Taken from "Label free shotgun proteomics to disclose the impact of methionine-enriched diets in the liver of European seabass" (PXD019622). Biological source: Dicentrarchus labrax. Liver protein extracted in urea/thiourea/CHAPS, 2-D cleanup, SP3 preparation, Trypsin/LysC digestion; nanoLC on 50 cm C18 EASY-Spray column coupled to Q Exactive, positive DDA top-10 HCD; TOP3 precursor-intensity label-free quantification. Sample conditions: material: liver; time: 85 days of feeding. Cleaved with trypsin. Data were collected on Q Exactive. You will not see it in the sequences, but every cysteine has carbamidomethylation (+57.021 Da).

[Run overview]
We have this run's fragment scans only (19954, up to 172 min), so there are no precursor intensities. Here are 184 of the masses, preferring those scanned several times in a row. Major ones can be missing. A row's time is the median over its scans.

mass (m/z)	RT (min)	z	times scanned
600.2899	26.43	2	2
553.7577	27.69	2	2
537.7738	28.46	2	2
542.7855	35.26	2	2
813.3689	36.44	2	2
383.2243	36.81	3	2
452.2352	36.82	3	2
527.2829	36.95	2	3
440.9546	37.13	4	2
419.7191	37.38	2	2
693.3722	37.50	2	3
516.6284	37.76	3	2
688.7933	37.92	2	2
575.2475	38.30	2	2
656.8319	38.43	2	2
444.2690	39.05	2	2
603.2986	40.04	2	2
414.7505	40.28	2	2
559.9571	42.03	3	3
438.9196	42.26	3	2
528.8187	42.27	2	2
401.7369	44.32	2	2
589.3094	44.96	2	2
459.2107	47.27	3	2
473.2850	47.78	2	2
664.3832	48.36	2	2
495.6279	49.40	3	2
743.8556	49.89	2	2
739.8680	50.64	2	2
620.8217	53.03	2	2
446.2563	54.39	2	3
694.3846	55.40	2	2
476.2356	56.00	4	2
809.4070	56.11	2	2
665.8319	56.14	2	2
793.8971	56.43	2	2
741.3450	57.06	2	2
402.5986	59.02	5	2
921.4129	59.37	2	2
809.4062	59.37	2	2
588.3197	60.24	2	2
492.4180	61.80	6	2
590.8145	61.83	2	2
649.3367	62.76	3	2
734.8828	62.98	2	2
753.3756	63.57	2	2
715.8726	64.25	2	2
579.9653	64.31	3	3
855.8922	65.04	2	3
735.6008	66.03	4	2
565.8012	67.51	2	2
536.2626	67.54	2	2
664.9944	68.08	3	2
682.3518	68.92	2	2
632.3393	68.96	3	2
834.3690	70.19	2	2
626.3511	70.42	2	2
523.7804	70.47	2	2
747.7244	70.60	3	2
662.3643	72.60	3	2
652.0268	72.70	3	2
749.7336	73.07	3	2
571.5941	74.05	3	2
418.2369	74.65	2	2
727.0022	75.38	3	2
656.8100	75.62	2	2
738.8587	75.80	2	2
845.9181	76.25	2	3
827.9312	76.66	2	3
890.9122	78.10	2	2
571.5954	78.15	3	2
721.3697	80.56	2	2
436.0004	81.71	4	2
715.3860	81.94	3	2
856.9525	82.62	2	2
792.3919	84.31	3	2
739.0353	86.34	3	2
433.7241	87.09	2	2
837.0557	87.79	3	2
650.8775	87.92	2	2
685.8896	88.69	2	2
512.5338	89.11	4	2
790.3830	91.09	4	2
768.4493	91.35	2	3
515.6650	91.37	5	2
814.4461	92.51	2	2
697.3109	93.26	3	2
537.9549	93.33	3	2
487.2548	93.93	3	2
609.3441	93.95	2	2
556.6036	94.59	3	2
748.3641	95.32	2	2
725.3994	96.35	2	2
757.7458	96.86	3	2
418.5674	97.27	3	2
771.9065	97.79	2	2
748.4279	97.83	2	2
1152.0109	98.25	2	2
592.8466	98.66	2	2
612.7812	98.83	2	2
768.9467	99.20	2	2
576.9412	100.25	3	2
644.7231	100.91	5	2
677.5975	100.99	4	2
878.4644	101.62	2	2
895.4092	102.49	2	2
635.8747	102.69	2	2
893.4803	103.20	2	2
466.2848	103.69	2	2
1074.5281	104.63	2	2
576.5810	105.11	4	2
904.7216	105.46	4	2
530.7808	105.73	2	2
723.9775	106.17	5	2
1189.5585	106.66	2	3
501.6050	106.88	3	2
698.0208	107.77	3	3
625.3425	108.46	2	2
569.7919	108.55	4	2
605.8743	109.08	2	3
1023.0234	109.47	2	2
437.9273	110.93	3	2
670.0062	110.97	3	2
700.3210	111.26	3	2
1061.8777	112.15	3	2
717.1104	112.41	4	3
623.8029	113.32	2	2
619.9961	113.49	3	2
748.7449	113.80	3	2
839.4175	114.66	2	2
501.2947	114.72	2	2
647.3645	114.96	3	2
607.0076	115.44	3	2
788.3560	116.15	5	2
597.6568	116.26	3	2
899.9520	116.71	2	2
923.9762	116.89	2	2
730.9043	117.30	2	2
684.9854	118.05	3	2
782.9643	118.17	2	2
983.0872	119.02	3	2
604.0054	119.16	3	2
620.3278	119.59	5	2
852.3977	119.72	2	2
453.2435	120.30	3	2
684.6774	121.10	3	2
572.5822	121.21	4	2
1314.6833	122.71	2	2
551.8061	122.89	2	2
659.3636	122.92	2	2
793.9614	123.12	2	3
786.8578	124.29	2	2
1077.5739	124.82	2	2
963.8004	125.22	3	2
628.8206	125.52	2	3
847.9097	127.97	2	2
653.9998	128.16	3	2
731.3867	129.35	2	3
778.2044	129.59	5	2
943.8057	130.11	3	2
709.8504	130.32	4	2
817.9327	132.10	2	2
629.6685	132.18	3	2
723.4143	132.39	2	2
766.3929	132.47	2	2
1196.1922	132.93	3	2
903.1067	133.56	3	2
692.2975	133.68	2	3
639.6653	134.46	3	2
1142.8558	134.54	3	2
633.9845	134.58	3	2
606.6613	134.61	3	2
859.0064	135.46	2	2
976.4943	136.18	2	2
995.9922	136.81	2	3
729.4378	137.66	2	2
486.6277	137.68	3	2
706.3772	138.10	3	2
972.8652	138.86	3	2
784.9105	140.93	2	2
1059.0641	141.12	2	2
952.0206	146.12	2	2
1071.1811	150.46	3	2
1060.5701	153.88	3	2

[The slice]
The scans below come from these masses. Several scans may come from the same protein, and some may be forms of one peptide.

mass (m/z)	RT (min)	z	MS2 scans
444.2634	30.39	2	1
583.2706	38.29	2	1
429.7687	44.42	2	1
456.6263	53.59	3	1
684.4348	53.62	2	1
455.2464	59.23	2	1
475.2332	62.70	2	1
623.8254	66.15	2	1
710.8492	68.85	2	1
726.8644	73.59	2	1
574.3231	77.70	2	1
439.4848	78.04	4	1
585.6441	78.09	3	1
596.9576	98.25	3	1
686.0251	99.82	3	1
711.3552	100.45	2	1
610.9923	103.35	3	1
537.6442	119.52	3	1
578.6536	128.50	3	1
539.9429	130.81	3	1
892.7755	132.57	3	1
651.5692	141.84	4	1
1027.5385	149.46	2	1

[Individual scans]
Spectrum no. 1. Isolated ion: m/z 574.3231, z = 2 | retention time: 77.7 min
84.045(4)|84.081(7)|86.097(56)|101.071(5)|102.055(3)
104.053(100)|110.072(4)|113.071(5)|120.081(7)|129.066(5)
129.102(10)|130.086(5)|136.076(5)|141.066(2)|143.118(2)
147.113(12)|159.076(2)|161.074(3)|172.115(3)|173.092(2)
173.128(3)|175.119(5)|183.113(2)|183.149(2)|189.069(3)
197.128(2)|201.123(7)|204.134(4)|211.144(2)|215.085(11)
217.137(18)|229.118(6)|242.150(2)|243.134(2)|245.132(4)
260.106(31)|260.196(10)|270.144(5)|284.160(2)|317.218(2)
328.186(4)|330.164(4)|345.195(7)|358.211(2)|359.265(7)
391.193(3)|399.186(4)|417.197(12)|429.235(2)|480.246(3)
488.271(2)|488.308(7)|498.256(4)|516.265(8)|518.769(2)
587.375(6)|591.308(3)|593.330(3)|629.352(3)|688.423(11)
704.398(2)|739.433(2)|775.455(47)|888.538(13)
Assigned peaks:
147.113 y1
260.196 y2
359.265 y3
488.308 y4
587.375 y5
688.423 y6
775.455 y7
888.538 y8
129.066 b2
260.106 b3
129.102 y1-H2O
130.086 y1-NH3
101.071 a2
161.074 int GM-CO
173.128 int IS-CO
183.113 int IS-H2O
189.069 int GM
201.123 int IS
217.137 int MI-CO
229.118 int VE
245.132 int MI
328.186 int VEV
330.164 int TVE
417.197 int STVE
429.235 int TVEV
84.045 immonium E-H2O
84.081 immonium K-NH3
86.097 immonium L/I
102.055 immonium E
104.053 immonium M
Potential peptides:
* AGMISTVEVLK - confident
From: Aminopeptidase (npepps, A0A8C4HLJ7)

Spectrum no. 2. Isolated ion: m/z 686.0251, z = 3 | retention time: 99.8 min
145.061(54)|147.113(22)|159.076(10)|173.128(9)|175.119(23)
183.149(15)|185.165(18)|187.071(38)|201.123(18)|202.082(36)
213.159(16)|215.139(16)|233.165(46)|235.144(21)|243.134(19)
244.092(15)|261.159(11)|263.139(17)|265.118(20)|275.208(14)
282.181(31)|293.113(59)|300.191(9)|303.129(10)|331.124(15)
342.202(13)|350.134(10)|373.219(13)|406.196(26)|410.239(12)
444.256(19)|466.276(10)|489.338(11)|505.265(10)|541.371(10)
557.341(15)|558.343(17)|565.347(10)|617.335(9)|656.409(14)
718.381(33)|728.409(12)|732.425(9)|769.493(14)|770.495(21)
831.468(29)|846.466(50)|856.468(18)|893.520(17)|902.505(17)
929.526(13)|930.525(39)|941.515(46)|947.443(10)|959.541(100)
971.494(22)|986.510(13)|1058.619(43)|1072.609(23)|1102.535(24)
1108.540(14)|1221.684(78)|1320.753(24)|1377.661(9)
Assigned peaks:
147.113 y1
275.208 y2
489.338 y4
732.425 y6
846.466 y7
1058.619 y9
1221.684 y10
1320.753 y11
145.061 b2
202.082 b3
331.124 b4
303.129 a4
244.092 int GGE
342.202 int ELV
350.134 int GEY
406.196 int YEL
505.265 int YELV
Potential peptides:
* SGGEYELVYVLNQDTIKK - confident
From: Complement component C9 (A0A8C4F532)
Probable second peptide in the scan: LSVLGAITSVQQR [z=2] - y1 175.119, b2 201.123, b3 300.191, y5 617.335, y6 718.381, y7 831.468, y8 902.505, y10 1072.609

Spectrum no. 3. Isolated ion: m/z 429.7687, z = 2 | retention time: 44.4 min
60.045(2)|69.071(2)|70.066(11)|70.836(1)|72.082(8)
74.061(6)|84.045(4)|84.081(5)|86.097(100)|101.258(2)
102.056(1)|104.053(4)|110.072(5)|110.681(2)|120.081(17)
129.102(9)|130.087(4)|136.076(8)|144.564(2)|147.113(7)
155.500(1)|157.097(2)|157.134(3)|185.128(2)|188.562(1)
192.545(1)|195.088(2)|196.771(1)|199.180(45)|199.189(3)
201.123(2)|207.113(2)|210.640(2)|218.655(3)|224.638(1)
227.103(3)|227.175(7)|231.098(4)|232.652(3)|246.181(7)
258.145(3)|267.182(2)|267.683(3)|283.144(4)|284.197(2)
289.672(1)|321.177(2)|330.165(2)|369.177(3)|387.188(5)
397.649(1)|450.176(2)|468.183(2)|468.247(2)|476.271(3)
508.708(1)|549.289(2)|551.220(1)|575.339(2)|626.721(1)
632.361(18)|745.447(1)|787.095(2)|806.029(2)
Assigned peaks:
147.113 y1
246.181 y2
476.271 y4
575.339 y5
632.361 y6
745.447 y7
227.175 b2
284.197 b3
129.102 y1-H2O
130.087 y1-NH3
199.180 a2
157.097 int GV
201.123 int VT
231.098 int TE
258.145 int GVT
330.165 int VTE
387.188 int GVTE
72.082 immonium V
74.061 immonium T
84.045 immonium E-H2O
84.081 immonium K-NH3
86.097 immonium L/I
102.056 immonium E
Potential peptides:
* LIGVTEVK - confident
From: Phospholipid/glycerol acyltransferase domain-containing protein (agpat3, A0A8P4G089)

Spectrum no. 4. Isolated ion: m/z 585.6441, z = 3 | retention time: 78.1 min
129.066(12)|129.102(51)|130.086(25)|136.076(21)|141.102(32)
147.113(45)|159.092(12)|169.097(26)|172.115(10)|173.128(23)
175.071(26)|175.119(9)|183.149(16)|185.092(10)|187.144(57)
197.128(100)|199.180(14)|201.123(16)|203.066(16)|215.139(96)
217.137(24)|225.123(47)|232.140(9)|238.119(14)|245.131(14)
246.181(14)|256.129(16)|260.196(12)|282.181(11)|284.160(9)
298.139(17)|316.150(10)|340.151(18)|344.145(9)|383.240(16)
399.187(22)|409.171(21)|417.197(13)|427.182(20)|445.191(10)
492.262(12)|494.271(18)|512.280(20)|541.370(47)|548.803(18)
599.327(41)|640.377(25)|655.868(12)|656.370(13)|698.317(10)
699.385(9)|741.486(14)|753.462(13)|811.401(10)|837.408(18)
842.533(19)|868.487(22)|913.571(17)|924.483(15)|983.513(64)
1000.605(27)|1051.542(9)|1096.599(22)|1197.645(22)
Assigned peaks:
147.113 y1
246.181 y2
383.240 y3
512.280 y4
640.377 y5
753.462 y6
868.487 y7
983.513 y8
492.262 y8^2
1096.599 y9
548.803 y9^2
1197.645 y10
599.327 y10^2
655.868 y11^2
699.385 y12^2
445.191 b4
129.102 y1-H2O
130.086 y1-NH3
494.271 y4-H2O
225.123 b2-H2O
340.151 b3-H2O
427.182 b4-H2O
215.139 a2
417.197 a4
173.128 int SL-CO
175.071 int DS-CO
201.123 int SL
203.066 int DS
298.139 int LDS-H2O
316.150 int LDS
344.145 int LDD
656.370 y11^2 isotope
Potential peptides:
* ELDSLTLDDIKEHVK - confident
From: 26S proteasome non-ATPase regulatory subunit 3 (psmd3, A0A8P4GKF3)
Probable second peptide in the scan: APSATSIPAILK [z=2] - b2 169.097, b3 256.129, y2 260.196, y5 541.370, y7 741.486, y8 842.533, y9 913.571, y10 1000.605

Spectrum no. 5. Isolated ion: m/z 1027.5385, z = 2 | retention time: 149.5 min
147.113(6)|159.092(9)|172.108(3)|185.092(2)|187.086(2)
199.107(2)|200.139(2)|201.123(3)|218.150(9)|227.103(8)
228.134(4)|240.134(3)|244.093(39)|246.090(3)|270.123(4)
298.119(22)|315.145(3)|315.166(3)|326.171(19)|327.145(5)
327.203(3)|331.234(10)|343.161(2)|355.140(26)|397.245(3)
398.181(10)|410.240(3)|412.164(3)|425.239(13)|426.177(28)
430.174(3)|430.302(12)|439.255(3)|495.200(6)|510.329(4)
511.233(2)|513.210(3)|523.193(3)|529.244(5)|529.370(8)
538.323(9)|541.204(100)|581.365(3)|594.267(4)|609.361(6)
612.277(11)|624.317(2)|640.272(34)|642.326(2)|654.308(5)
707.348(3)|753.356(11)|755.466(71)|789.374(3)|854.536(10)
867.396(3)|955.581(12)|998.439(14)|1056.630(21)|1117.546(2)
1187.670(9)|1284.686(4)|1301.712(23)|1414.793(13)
Assigned peaks:
147.113 y1
218.150 y2
331.234 y3
430.302 y4
529.370 y5
755.466 y7
854.536 y8
955.581 y9
1056.630 y10
1187.670 y11
1301.712 y12
1414.793 y13
298.119 b2
355.140 b3
426.177 b4
541.204 b5
640.272 b6
753.356 b7
867.396 b8
998.439 b9
200.139 y2-H2O
201.123 y2-NH3
1284.686 y12-NH3
523.193 b5-H2O
270.123 a2
327.145 a3
398.181 a4
513.210 a5
612.277 a6
199.107 int PE-CO
227.103 int PE
228.134 int IN
244.093 int GAD
246.090 int NM
315.145 int WGA
326.171 int VPE
327.203 int VIN
343.161 int GADV
425.239 int VPEV
430.174 int WGAD
538.323 int PEVVL
609.361 int PEVVLA
159.092 immonium W
Potential peptides:
* [-17.0265]-QWGADVINMTTVPEVVLAK - confident
From: Purine nucleoside phosphorylase (A0A8C4EDW4)

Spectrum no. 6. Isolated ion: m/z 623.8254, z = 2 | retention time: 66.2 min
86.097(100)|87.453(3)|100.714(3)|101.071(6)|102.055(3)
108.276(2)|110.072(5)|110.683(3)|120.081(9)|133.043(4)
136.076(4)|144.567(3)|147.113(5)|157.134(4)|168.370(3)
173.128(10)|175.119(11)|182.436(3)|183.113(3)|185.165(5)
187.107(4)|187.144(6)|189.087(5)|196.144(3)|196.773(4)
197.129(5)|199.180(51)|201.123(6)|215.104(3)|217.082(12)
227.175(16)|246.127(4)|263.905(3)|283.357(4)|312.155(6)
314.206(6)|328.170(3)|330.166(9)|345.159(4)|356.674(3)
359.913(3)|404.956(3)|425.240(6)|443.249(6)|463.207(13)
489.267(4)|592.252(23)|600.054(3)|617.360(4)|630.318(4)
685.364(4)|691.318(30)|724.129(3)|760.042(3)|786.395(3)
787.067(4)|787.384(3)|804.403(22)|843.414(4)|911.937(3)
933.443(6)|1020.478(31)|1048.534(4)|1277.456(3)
Assigned peaks:
175.119 y1
463.207 y3
592.252 y4
691.318 y5
804.403 y6
933.443 y7
1020.478 y8
227.175 b2
314.206 b3
443.249 b4
786.395 y6-H2O
787.384 y6-NH3
425.240 b4-H2O
199.180 a2
173.128 int LS-CO
183.113 int LS-H2O
189.087 int SE-CO
201.123 int LS
217.082 int SE
312.155 int LSE-H2O
330.166 int LSE
86.097 immonium L/I
101.071 immonium Q
102.055 immonium E
133.043 immonium C(cam)
Potential peptides:
* LLSEIVEQCR - confident
From: K Homology domain-containing protein (fubp3, A0A8C4DPE3)

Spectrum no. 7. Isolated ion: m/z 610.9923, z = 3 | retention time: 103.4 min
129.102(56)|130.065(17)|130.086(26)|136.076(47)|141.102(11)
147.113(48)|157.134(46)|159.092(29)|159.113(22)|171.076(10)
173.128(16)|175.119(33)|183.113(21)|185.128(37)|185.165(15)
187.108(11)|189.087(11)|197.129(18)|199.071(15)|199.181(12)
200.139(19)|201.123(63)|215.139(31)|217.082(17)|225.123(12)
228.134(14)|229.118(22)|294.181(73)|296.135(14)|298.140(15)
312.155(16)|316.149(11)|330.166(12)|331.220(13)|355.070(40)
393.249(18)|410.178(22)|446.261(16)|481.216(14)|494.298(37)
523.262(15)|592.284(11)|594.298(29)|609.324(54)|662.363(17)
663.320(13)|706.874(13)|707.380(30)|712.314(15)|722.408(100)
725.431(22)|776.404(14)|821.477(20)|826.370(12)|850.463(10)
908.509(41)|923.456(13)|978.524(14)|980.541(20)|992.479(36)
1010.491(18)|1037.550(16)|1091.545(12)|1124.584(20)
Assigned peaks:
147.113 y1
294.181 y2
393.249 y3
197.129 y3^2
494.298 y4
609.324 y5
722.408 y6
821.477 y7
908.509 y8
1037.550 y9
1124.584 y10
185.128 b2
594.298 b6
707.380 b7
923.456 b9
1010.491 b10
129.102 y1-H2O
130.086 y1-NH3
776.404 b8-H2O
992.479 b10-H2O
1091.545 b11-H2O
157.134 a2
159.113 int SV-CO
173.128 int LS-CO
183.113 int LS-H2O
187.108 int SV
189.087 int SE-CO
199.071 int SE-H2O
200.139 int NL-CO
201.123 int LS
217.082 int SE
228.134 int NL
229.118 int LD
296.135 int TGH
298.140 int ESV-H2O
312.155 int LSE-H2O
316.149 int ESV
330.166 int LSE
410.178 int TGHN
Potential peptides:
* IATGHNLSESVLDTVFK - confident
From: EF-hand domain-containing protein (A0A8P4KCF7)

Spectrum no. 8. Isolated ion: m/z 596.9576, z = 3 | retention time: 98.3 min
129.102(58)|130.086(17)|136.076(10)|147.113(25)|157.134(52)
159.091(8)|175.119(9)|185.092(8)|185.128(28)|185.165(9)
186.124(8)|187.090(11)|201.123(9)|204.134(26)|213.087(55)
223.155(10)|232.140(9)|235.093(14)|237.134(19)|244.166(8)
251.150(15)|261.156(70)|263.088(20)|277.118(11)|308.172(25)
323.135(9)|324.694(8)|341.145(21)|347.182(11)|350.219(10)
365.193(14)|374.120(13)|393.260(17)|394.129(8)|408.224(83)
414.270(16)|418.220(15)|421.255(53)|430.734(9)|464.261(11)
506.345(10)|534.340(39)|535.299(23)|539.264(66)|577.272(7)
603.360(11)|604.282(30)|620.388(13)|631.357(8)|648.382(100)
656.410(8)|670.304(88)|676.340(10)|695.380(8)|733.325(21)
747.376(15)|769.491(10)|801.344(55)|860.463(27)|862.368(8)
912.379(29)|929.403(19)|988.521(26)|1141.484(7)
Assigned peaks: no assignments
Potential peptides: none found

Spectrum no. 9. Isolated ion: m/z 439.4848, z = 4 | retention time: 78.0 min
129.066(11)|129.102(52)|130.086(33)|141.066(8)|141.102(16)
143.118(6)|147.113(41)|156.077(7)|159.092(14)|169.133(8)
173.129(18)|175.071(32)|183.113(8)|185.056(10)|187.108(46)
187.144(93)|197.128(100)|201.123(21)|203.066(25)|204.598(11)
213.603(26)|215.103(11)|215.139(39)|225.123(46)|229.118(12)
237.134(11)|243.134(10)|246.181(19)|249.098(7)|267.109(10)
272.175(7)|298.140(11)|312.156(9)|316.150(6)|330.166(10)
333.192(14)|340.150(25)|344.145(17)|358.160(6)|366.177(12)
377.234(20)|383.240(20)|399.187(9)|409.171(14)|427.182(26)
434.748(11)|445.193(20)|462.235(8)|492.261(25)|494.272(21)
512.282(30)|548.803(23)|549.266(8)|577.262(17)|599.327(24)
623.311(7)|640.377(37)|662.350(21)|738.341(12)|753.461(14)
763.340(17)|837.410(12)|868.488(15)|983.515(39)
The same neutral mass as scan 4, at another charge and at about the same time. Shared peaks include that scan's y4, y5, y6, y7, y8, y8^2, y9^2 and y10^2.
Assigned peaks:
147.113 y1
246.181 y2
383.240 y3
512.282 y4
640.377 y5
753.461 y6
377.234 y6^2
868.488 y7
434.748 y7^2
983.515 y8
492.261 y8^2
548.803 y9^2
599.327 y10^2
243.134 b2
358.160 b3
445.193 b4
129.102 y1-H2O
130.086 y1-NH3
494.272 y4-H2O
225.123 b2-H2O
340.150 b3-H2O
427.182 b4-H2O
215.139 a2
330.166 a3
173.129 int SL-CO
175.071 int DS-CO
183.113 int SL-H2O
185.056 int DS-H2O
201.123 int SL
203.066 int DS
229.118 int LD
237.134 int HV
249.098 int EH-H2O
267.109 int EH
298.140 int LDS-H2O
316.150 int LDS
344.145 int LDD
366.177 int EHV
Potential peptides:
* ELDSLTLDDIKEHVK - confident
From: 26S proteasome non-ATPase regulatory subunit 3 (psmd3, A0A8P4GKF3)

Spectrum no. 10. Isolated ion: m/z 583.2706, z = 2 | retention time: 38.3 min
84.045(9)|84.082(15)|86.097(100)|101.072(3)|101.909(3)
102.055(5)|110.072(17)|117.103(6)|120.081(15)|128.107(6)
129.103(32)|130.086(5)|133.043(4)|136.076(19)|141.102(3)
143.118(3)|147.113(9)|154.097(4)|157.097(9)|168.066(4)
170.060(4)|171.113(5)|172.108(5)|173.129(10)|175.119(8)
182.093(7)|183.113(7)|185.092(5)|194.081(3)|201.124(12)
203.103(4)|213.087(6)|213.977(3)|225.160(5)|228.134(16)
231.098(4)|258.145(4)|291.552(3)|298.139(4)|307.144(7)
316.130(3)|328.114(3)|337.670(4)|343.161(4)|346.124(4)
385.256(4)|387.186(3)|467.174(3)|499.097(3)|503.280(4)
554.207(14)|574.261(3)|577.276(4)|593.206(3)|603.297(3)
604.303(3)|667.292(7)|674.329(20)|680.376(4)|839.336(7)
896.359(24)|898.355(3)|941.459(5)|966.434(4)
Assigned peaks:
147.113 y1
307.144 y2
467.174 y3
554.207 y4
667.292 y5
839.336 y7
896.359 y8
157.097 b2
130.086 y1-NH3
129.103 a2
574.261 precursor-H2O^2
143.118 int IG-CO
171.113 int IG
173.129 int IS-CO
183.113 int IS-H2O
201.124 int IS
228.134 int IGG
343.161 int IGGD
84.082 immonium K-NH3
86.097 immonium L/I
133.043 immonium C(cam)
Potential peptides:
* GVIGGDISCCK - confident
From: Urokinase plasminogen activator surface receptor (LOC127366580, A0A8C4DPT5)

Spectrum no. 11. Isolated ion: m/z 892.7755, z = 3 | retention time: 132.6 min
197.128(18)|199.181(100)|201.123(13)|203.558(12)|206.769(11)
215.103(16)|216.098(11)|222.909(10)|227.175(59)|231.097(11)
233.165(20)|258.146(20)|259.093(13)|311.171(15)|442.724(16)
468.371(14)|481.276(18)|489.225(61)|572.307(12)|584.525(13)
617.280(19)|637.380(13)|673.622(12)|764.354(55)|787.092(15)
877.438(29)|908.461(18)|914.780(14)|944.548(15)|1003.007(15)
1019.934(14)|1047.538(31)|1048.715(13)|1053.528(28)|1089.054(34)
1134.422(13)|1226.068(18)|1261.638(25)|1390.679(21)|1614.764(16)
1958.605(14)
Assigned peaks:
489.225 y4
617.280 y5
764.354 y6
877.438 y7
1047.538 y9
1261.638 y11
1390.679 y12
1614.764 y14
227.175 b2
199.181 a2
215.103 int VD
216.098 int SQ
Potential peptides:
* LLEGSFTSQVSHEVDGLIFQPCGR - fairly confident
From: mRNA-capping enzyme (rngtt, A0A8C4I9U7)

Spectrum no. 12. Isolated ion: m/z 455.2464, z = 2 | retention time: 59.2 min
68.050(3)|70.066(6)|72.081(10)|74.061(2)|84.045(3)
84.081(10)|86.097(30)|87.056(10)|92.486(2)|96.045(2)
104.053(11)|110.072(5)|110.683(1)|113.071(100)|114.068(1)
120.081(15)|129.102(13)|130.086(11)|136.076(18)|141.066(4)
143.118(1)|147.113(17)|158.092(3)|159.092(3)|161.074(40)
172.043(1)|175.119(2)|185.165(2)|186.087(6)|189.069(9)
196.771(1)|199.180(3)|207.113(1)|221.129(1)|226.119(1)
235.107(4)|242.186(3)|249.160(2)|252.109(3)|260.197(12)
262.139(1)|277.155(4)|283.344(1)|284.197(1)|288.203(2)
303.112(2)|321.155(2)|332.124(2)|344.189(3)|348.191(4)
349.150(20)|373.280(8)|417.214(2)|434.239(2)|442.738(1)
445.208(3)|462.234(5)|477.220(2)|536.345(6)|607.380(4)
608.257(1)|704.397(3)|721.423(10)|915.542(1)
Assigned peaks:
147.113 y1
260.197 y2
373.280 y3
536.345 y4
607.380 y5
721.423 y6
189.069 b2
303.112 b3
129.102 y1-H2O
130.086 y1-NH3
242.186 y2-H2O
704.397 y6-NH3
161.074 a2
348.191 int AYL
349.150 int NAY
462.234 int NAYL
84.081 immonium K-NH3
86.097 immonium L/I
87.056 immonium N
104.053 immonium M
136.076 immonium Y
Potential peptides:
* GMNAYLLK - confident
From: Aminopeptidase (npepps, A0A8C4HLJ7)

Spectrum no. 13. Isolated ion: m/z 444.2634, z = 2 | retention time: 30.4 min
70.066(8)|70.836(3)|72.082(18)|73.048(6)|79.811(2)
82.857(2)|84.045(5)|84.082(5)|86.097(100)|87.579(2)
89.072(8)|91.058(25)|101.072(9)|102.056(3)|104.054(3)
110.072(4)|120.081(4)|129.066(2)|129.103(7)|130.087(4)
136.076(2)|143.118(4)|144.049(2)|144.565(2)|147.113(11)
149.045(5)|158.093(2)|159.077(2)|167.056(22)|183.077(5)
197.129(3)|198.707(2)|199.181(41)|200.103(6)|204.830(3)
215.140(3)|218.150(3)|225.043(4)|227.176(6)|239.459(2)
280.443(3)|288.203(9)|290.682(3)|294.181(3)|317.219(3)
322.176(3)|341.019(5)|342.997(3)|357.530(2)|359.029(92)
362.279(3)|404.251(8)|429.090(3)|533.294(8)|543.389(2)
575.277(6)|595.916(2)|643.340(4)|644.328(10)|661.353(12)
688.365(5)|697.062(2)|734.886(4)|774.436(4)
Assigned peaks:
147.113 y1
317.219 y3
404.251 y4
533.294 y5
661.353 y6
774.436 y7
227.176 b2
129.103 y1-H2O
130.087 y1-NH3
643.340 y6-H2O
644.328 y6-NH3
322.176 y6-H2O^2
199.181 a2
84.045 immonium E-H2O
84.082 immonium K-NH3
86.097 immonium L/I
101.072 immonium Q
102.056 immonium E
Potential peptides:
* LLQESGIK - confident
From: PurE domain-containing protein (paics, A0A8C4F1X2)

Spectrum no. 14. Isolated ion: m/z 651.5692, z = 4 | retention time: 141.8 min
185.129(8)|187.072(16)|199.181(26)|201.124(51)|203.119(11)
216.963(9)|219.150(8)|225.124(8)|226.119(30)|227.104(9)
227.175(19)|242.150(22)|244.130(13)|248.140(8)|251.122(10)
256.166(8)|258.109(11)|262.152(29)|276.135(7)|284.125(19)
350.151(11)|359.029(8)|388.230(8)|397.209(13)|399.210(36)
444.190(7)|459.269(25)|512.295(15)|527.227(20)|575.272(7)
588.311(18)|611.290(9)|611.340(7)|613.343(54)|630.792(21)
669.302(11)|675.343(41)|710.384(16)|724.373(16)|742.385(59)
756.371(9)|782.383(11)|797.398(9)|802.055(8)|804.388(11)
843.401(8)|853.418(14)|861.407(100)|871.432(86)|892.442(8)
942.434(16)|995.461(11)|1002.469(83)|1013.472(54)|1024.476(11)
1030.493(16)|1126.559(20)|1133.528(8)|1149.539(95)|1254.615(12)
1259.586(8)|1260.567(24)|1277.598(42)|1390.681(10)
Assigned peaks:
262.152 y2
399.210 y3
512.295 y4
613.343 y5
742.385 y6
871.432 y7
1002.469 y8
1149.539 y9
575.272 y9^2
1277.598 y10
1390.681 y11
201.124 b2
248.140 y4-NH3^2
724.373 y6-H2O
853.418 y7-H2O
1259.586 y10-H2O
1260.567 y10-NH3
630.792 y10-NH3^2
185.129 int AI
187.072 int DA
226.119 int PQ
242.150 int IQ
244.130 int DK
256.166 int AAI
258.109 int DAA
276.135 int QF
444.190 int WDAA
527.227 int PQWD
669.302 int PQWDAA
Potential peptides:
* SITDKPQWDAAIQFMEETLHSR - confident
From: Dynamin-like GTPase OPA1, mitochondrial (opa1, A0A8C4FBA7)
Probable second peptide in the scan: GPELLTM[+15.9949]WFGESEANVR [z=3] - b3 284.125, y3 388.230, b4 397.209, y4 459.269, y5 588.311, b6 611.340, y6 675.343, y7 804.388, y8 861.407

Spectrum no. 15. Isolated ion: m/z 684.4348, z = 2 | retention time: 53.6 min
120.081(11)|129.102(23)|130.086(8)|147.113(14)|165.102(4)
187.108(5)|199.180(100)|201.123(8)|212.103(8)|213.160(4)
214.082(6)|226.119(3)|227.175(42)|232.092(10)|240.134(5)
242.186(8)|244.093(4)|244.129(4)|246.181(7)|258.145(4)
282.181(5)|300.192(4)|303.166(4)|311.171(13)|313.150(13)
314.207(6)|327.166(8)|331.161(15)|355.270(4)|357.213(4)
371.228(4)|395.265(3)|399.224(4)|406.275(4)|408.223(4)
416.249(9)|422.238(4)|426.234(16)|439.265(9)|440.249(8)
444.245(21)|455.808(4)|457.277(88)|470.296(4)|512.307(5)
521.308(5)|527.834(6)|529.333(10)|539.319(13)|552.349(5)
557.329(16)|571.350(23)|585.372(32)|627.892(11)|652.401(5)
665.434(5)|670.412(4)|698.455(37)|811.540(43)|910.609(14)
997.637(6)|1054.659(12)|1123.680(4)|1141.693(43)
Assigned peaks:
147.113 y1
246.181 y2
457.277 y4
585.372 y5
698.455 y6
811.540 y7
406.275 y7^2
910.609 y8
455.808 y8^2
997.637 y9
1054.659 y10
527.834 y10^2
1141.693 y11
571.350 y11^2
627.892 y12^2
227.175 b2
314.207 b3
371.228 b4
557.329 b6
670.412 b7
129.102 y1-H2O
130.086 y1-NH3
439.265 y4-H2O
1123.680 y11-H2O
440.249 b5-H2O
539.319 b6-H2O
652.401 b7-H2O
199.180 a2
529.333 a6
187.108 int SV
201.123 int LS
212.103 int PN
213.160 int VI
214.082 int SGS-H2O
226.119 int GSV-H2O
232.092 int SGS
240.134 int LSG-H2O
242.186 int LK
244.129 int GSV
258.145 int LSG
282.181 int SVI-H2O
300.192 int SVI
311.171 int PNV
331.161 int SGSV
355.270 int ILK
357.213 int GSVI
Potential peptides:
* ILSGSVILKPNVK - confident
From: Flavin-containing monooxygenase (LOC127350568, A0A8C4DID8)

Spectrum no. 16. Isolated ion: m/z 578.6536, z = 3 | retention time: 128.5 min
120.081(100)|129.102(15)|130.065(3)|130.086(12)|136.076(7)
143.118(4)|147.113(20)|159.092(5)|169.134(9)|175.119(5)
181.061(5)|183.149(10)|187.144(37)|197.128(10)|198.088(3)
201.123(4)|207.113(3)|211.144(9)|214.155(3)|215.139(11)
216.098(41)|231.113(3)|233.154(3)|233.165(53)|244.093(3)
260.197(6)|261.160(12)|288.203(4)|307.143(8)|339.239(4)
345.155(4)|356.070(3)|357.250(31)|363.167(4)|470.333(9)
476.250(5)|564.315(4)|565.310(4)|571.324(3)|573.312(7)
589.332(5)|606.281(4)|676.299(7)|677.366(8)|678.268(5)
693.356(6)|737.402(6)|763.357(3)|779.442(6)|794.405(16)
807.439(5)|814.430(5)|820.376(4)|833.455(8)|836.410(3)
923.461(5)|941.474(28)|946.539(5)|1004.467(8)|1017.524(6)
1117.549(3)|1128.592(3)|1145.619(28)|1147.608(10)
Assigned peaks:
147.113 y1
260.197 y2
357.250 y3
470.333 y4
836.410 y7
1145.619 y10
573.312 y10^2
737.402 y13^2
261.160 b2
476.250 b4
589.332 b5
129.102 y1-H2O
130.086 y1-NH3
339.239 y3-H2O
1128.592 y10-NH3
571.324 b5-H2O
233.165 a2
169.134 int PV-CO
183.149 int IP-CO
197.128 int PV
198.088 int SQ-H2O
211.144 int IP
216.098 int SQ
345.155 int FSQ-H2O
363.167 int FSQ
120.081 immonium F
Potential peptides:
* LFSQIPVINDDLPLK, carrying a sodium ion in place of a proton (+21.982 Da) at an undetermined site - fairly confident
From: Flavin-containing monooxygenase (LOC127350568, A0A8C4DID8)

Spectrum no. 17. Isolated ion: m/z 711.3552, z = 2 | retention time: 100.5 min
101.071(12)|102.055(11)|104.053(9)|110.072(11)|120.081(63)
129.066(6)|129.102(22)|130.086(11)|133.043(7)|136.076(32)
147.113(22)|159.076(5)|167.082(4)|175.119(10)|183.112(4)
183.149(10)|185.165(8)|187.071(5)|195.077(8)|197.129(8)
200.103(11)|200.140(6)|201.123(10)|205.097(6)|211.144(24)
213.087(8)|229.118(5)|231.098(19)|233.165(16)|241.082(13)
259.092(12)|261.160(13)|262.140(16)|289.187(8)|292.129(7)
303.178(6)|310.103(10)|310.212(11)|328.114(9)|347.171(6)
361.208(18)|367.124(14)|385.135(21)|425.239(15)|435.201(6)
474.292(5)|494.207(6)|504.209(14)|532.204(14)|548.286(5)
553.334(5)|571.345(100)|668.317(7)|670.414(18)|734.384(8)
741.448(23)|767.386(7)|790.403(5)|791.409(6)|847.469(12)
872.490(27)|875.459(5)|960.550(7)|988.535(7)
Assigned peaks:
147.113 y1
262.140 y2
361.208 y3
474.292 y4
571.345 y5
670.414 y6
741.448 y7
872.490 y8
259.092 b2
129.102 y1-H2O
130.086 y1-NH3
553.334 y5-H2O
241.082 b2-H2O
328.114 b3-H2O
385.135 b4-H2O
532.204 b5-H2O
102.055 a1
231.098 a2
183.149 int PL-CO
197.129 int VP
205.097 int GF
211.144 int PL
292.129 int SGF
310.212 int VPL
425.239 int PLVD
104.053 immonium M
120.081 immonium F
Potential peptides:
* EESGFMAVPLVDK - confident
From: Arylformamidase (A0A8P4KL81)

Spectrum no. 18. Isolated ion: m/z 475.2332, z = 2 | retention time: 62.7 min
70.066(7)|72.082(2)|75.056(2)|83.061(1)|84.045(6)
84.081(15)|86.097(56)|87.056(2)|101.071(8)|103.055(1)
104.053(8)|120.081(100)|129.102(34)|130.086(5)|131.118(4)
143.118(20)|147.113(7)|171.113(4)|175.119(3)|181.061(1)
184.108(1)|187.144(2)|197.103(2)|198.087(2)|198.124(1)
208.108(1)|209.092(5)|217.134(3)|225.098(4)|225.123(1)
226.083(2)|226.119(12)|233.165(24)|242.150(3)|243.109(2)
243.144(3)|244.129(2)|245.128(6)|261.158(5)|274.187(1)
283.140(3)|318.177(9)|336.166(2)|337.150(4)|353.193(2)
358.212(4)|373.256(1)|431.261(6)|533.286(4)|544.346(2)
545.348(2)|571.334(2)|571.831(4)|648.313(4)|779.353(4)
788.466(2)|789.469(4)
Assigned peaks:
175.119 y1
274.187 y2
373.256 y3
533.286 y4
648.313 y5
779.353 y6
171.113 b2
143.118 a2
72.082 immonium V
86.097 immonium L/I
104.053 immonium M
Potential peptides:
* GIMDCVVR - confident
From: ADP/ATP translocase (si:dkey-251i10.1, A0A8P4FVG4)

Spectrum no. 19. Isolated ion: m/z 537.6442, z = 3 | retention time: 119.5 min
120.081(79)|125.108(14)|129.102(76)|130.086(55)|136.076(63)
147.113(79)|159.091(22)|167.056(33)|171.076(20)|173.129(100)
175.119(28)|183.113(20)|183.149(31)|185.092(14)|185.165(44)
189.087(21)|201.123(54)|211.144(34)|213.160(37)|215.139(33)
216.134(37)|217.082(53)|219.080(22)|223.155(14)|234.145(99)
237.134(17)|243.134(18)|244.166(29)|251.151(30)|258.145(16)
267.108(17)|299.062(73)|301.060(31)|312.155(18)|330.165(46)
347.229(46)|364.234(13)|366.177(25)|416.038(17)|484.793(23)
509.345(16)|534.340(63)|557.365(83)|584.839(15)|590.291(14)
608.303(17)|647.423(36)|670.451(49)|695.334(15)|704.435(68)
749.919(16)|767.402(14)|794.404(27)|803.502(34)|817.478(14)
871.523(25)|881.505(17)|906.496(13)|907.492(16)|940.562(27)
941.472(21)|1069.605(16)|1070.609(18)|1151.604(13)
Assigned peaks:
147.113 y1
234.145 y2
347.229 y3
557.365 y5
704.435 y6
803.502 y7
940.562 y8
1069.605 y9
584.839 y10^2
201.123 b2
330.165 b3
907.492 b8
1151.604 b10
129.102 y1-H2O
130.086 y1-NH3
216.134 y2-H2O
183.113 b2-H2O
312.155 b3-H2O
173.129 a2
183.149 int PL-CO
185.165 int LV-CO
189.087 int SE-CO
211.144 int PL
213.160 int LV
215.139 int EL-CO
217.082 int SE
237.134 int HV
243.134 int EL
267.108 int EH
366.177 int VEH
120.081 immonium F
1070.609 y9 isotope
Potential peptides:
* LSELVEHVFPLLSK - confident
From: phosphatidate phosphatase (A0A8C4I2H4)

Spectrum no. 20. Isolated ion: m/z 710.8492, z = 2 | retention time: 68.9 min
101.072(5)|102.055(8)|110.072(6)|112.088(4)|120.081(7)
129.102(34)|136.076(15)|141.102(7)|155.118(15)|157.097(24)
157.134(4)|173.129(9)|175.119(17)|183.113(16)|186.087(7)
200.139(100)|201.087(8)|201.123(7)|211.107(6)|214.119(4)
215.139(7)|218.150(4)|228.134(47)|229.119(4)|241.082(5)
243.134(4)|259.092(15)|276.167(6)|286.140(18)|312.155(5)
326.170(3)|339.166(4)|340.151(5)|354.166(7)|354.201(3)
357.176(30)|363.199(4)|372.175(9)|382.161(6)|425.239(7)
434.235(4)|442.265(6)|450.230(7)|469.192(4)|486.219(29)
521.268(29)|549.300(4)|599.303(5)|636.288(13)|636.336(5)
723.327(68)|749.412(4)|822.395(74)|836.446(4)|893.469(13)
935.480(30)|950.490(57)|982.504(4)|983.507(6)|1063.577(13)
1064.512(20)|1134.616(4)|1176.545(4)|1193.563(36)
Assigned peaks:
175.119 y1
276.167 y2
363.199 y3
434.235 y4
521.268 y5
636.288 y6
723.327 y7
822.395 y8
935.480 y9
1064.512 y10
1193.563 y11
228.134 b2
357.176 b3
486.219 b4
599.303 b5
1176.545 y11-NH3
211.107 b2-NH3
339.166 b3-H2O
340.151 b3-NH3
469.192 b4-NH3
200.139 a2
215.139 int IE-CO
241.082 int EE-H2O
243.134 int IE
259.092 int EE
354.166 int IEE-H2O
372.175 int IEE
102.055 immonium E
112.088 immonium R-NH3
Potential peptides:
* NIEEIVSDSASTR - confident
From: Desmocollin 1 (dsc2l, A0A8P4KHM2)
Probable second peptide in the scan: GVEALGGSLSVTSSR [z=2] - b2 157.097, b3 286.140, y4 450.230, y5 549.300, y7 749.412, y8 836.446, y9 893.469, y10 950.490, y11 1063.577, y12 1134.616

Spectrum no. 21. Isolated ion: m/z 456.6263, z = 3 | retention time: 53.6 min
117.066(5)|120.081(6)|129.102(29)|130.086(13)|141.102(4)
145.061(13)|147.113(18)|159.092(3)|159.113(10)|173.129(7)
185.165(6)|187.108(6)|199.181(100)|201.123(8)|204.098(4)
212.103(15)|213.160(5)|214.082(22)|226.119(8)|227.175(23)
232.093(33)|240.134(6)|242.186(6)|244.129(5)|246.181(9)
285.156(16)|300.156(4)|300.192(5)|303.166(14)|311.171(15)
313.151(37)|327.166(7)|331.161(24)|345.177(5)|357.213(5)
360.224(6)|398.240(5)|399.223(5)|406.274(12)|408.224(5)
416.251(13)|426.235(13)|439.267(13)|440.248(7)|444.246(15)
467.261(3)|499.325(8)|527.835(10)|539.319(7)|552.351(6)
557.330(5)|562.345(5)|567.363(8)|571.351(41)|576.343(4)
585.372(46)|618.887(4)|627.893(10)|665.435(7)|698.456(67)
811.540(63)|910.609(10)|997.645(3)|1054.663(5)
Same neutral mass as scan 15, at another charge and at about the same time. Recurring here: scan 15's y7, y7^2, y8, y9, y10, y10^2, y11^2 and y12^2.
Assigned peaks:
147.113 y1
246.181 y2
360.224 y3
585.372 y5
698.456 y6
811.540 y7
406.274 y7^2
910.609 y8
997.645 y9
499.325 y9^2
1054.663 y10
527.835 y10^2
571.351 y11^2
627.893 y12^2
227.175 b2
557.330 b6
129.102 y1-H2O
130.086 y1-NH3
439.267 y4-H2O
562.345 y11-H2O^2
618.887 y12-H2O^2
440.248 b5-H2O
539.319 b6-H2O
199.181 a2
117.066 int SG-CO
145.061 int SG
159.113 int SV-CO
173.129 int LS-CO
185.165 int VI-CO
187.108 int SV
201.123 int LS
212.103 int PN
213.160 int VI
214.082 int SGS-H2O
226.119 int GSV-H2O
232.093 int SGS
242.186 int LK
244.129 int GSV
300.192 int SVI
311.171 int PNV
331.161 int SGSV
345.177 int LSGS
357.213 int GSVI
Potential peptides:
* ILSGSVILKPNVK - confident
From: Flavin-containing monooxygenase (LOC127350568, A0A8C4DID8)

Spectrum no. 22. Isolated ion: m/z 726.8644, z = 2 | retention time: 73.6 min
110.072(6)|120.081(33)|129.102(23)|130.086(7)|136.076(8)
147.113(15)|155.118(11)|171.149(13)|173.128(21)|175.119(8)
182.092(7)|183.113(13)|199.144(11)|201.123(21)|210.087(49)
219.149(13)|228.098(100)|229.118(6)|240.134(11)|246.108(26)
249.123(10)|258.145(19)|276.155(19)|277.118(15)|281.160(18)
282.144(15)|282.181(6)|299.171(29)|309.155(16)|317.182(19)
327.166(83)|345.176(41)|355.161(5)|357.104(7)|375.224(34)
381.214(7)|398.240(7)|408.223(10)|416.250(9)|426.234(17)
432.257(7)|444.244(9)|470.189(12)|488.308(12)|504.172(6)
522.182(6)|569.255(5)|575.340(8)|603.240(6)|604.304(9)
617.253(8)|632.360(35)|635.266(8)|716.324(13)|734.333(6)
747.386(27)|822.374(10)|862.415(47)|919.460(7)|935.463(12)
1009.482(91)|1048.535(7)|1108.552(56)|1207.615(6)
Assigned peaks:
147.113 y1
276.155 y2
375.224 y3
488.308 y4
575.340 y5
632.360 y6
747.386 y7
862.415 y8
1009.482 y9
1108.552 y10
1207.615 y11
246.108 b3
345.176 b4
444.244 b5
129.102 y1-H2O
130.086 y1-NH3
258.145 y2-H2O
228.098 b3-H2O
327.166 b4-H2O
426.234 b5-H2O
317.182 a4
416.250 a5
171.149 int VV-CO
173.128 int TV-CO
183.113 int TV-H2O
199.144 int VV
201.123 int TV
229.118 int VE
120.081 immonium F
Potential peptides:
* GSTVVFDDGSIVEK - confident
From: Flavin-containing monooxygenase (LOC127350568, A0A8C4DID8)

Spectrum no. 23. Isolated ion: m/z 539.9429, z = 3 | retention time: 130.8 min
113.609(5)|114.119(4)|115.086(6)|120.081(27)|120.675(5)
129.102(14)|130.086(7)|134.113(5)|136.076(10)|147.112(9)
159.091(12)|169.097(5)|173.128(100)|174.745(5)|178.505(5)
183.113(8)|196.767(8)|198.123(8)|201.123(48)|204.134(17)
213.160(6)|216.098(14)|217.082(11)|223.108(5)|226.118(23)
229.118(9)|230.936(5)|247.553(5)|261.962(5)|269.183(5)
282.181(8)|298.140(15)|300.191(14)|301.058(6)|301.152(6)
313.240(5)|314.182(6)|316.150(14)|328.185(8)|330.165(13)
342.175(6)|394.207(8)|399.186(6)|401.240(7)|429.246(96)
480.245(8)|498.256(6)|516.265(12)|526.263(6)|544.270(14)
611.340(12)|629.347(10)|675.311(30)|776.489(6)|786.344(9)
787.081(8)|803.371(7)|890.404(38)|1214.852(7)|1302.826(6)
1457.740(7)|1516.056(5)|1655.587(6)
Assigned peaks:
147.112 y1
204.134 y2
429.246 y4
544.270 y5
675.311 y6
803.371 y7
890.404 y8
201.123 b2
300.191 b3
401.240 b4
516.265 b5
629.347 b6
129.102 y1-H2O
130.086 y1-NH3
314.182 y3-H2O
526.263 y5-H2O
786.344 y7-NH3
183.113 b2-H2O
282.181 b3-H2O
498.256 b5-H2O
611.340 b6-H2O
173.128 a2
198.123 int PQ-CO
213.160 int IV
216.098 int SQ
217.082 int TD
226.118 int PQ
229.118 int DL
298.140 int VTD-H2O
316.150 int VTD
328.185 int DLV
330.165 int TDL
Potential peptides:
* SIVTDLVSQMDPQGK - confident
From: Dynamin-like GTPase OPA1, mitochondrial (opa1, A0A8C4FBA7)

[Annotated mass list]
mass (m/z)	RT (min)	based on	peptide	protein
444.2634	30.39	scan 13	LLQESGIK	paics
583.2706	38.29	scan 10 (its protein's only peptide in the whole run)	GVIGGDISCCK	Urokinase plasminogen activator surface receptor (A0A8C4DPT5) (rests on one peptide)
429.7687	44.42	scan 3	LIGVTEVK	agpat3
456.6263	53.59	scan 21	ILSGSVILKPNVK	Flavin-containing monooxygenase (A0A8C4DID8)
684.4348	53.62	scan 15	ILSGSVILKPNVK	Flavin-containing monooxygenase (A0A8C4DID8)
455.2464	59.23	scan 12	GMNAYLLK	npepps
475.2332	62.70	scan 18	GIMDCVVR	si:dkey-251i10.1
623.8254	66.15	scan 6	LLSEIVEQCR	fubp3
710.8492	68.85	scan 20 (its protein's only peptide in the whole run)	NIEEIVSDSASTR	dsc2l (rests on one peptide)
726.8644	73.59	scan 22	GSTVVFDDGSIVEK	Flavin-containing monooxygenase (A0A8C4DID8)
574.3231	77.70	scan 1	AGMISTVEVLK	npepps
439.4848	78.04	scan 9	ELDSLTLDDIKEHVK	psmd3
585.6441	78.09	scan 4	ELDSLTLDDIKEHVK	psmd3
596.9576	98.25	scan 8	unknown	-
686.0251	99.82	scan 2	SGGEYELVYVLNQDTIKK	Complement component C9 (A0A8C4F532)
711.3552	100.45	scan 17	EESGFMAVPLVDK	Arylformamidase (A0A8P4KL81)
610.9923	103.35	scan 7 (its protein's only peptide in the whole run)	IATGHNLSESVLDTVFK	EF-hand domain-containing protein (A0A8P4KCF7) (rests on one peptide)
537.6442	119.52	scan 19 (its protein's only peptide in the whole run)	LSELVEHVFPLLSK	phosphatidate phosphatase (A0A8C4I2H4) (rests on one peptide)
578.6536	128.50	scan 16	LFSQIPVINDDLPLK with a sodium ion in place of a proton (+21.982 Da); the site is not settled	Flavin-containing monooxygenase (A0A8C4DID8)
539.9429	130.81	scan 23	SIVTDLVSQMDPQGK	opa1
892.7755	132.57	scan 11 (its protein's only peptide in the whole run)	LLEGSFTSQVSHEVDGLIFQPCGR	rngtt (rests on one peptide)
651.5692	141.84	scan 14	SITDKPQWDAAIQFMEETLHSR	opa1
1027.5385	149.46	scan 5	[-17.0265]-QWGADVINMTTVPEVVLAK	Purine nucleoside phosphorylase (A0A8C4EDW4)

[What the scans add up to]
- Scans 1 and 12: 2 peptides of Aminopeptidase (npepps, A0A8C4HLJ7). These scans cover residues 462-469 and 630-640 of its 919 residues.
- Scans 14 and 23: 2 peptides of Dynamin-like GTPase OPA1, mitochondrial (opa1, A0A8C4FBA7). These scans cover residues 522-536 and 810-831 of its 1036 residues.
- Scans 15, 16, 21 and 22: 3 peptides of Flavin-containing monooxygenase (LOC127350568, A0A8C4DID8). These scans cover residues 278-305 and 309-322 of its 553 residues.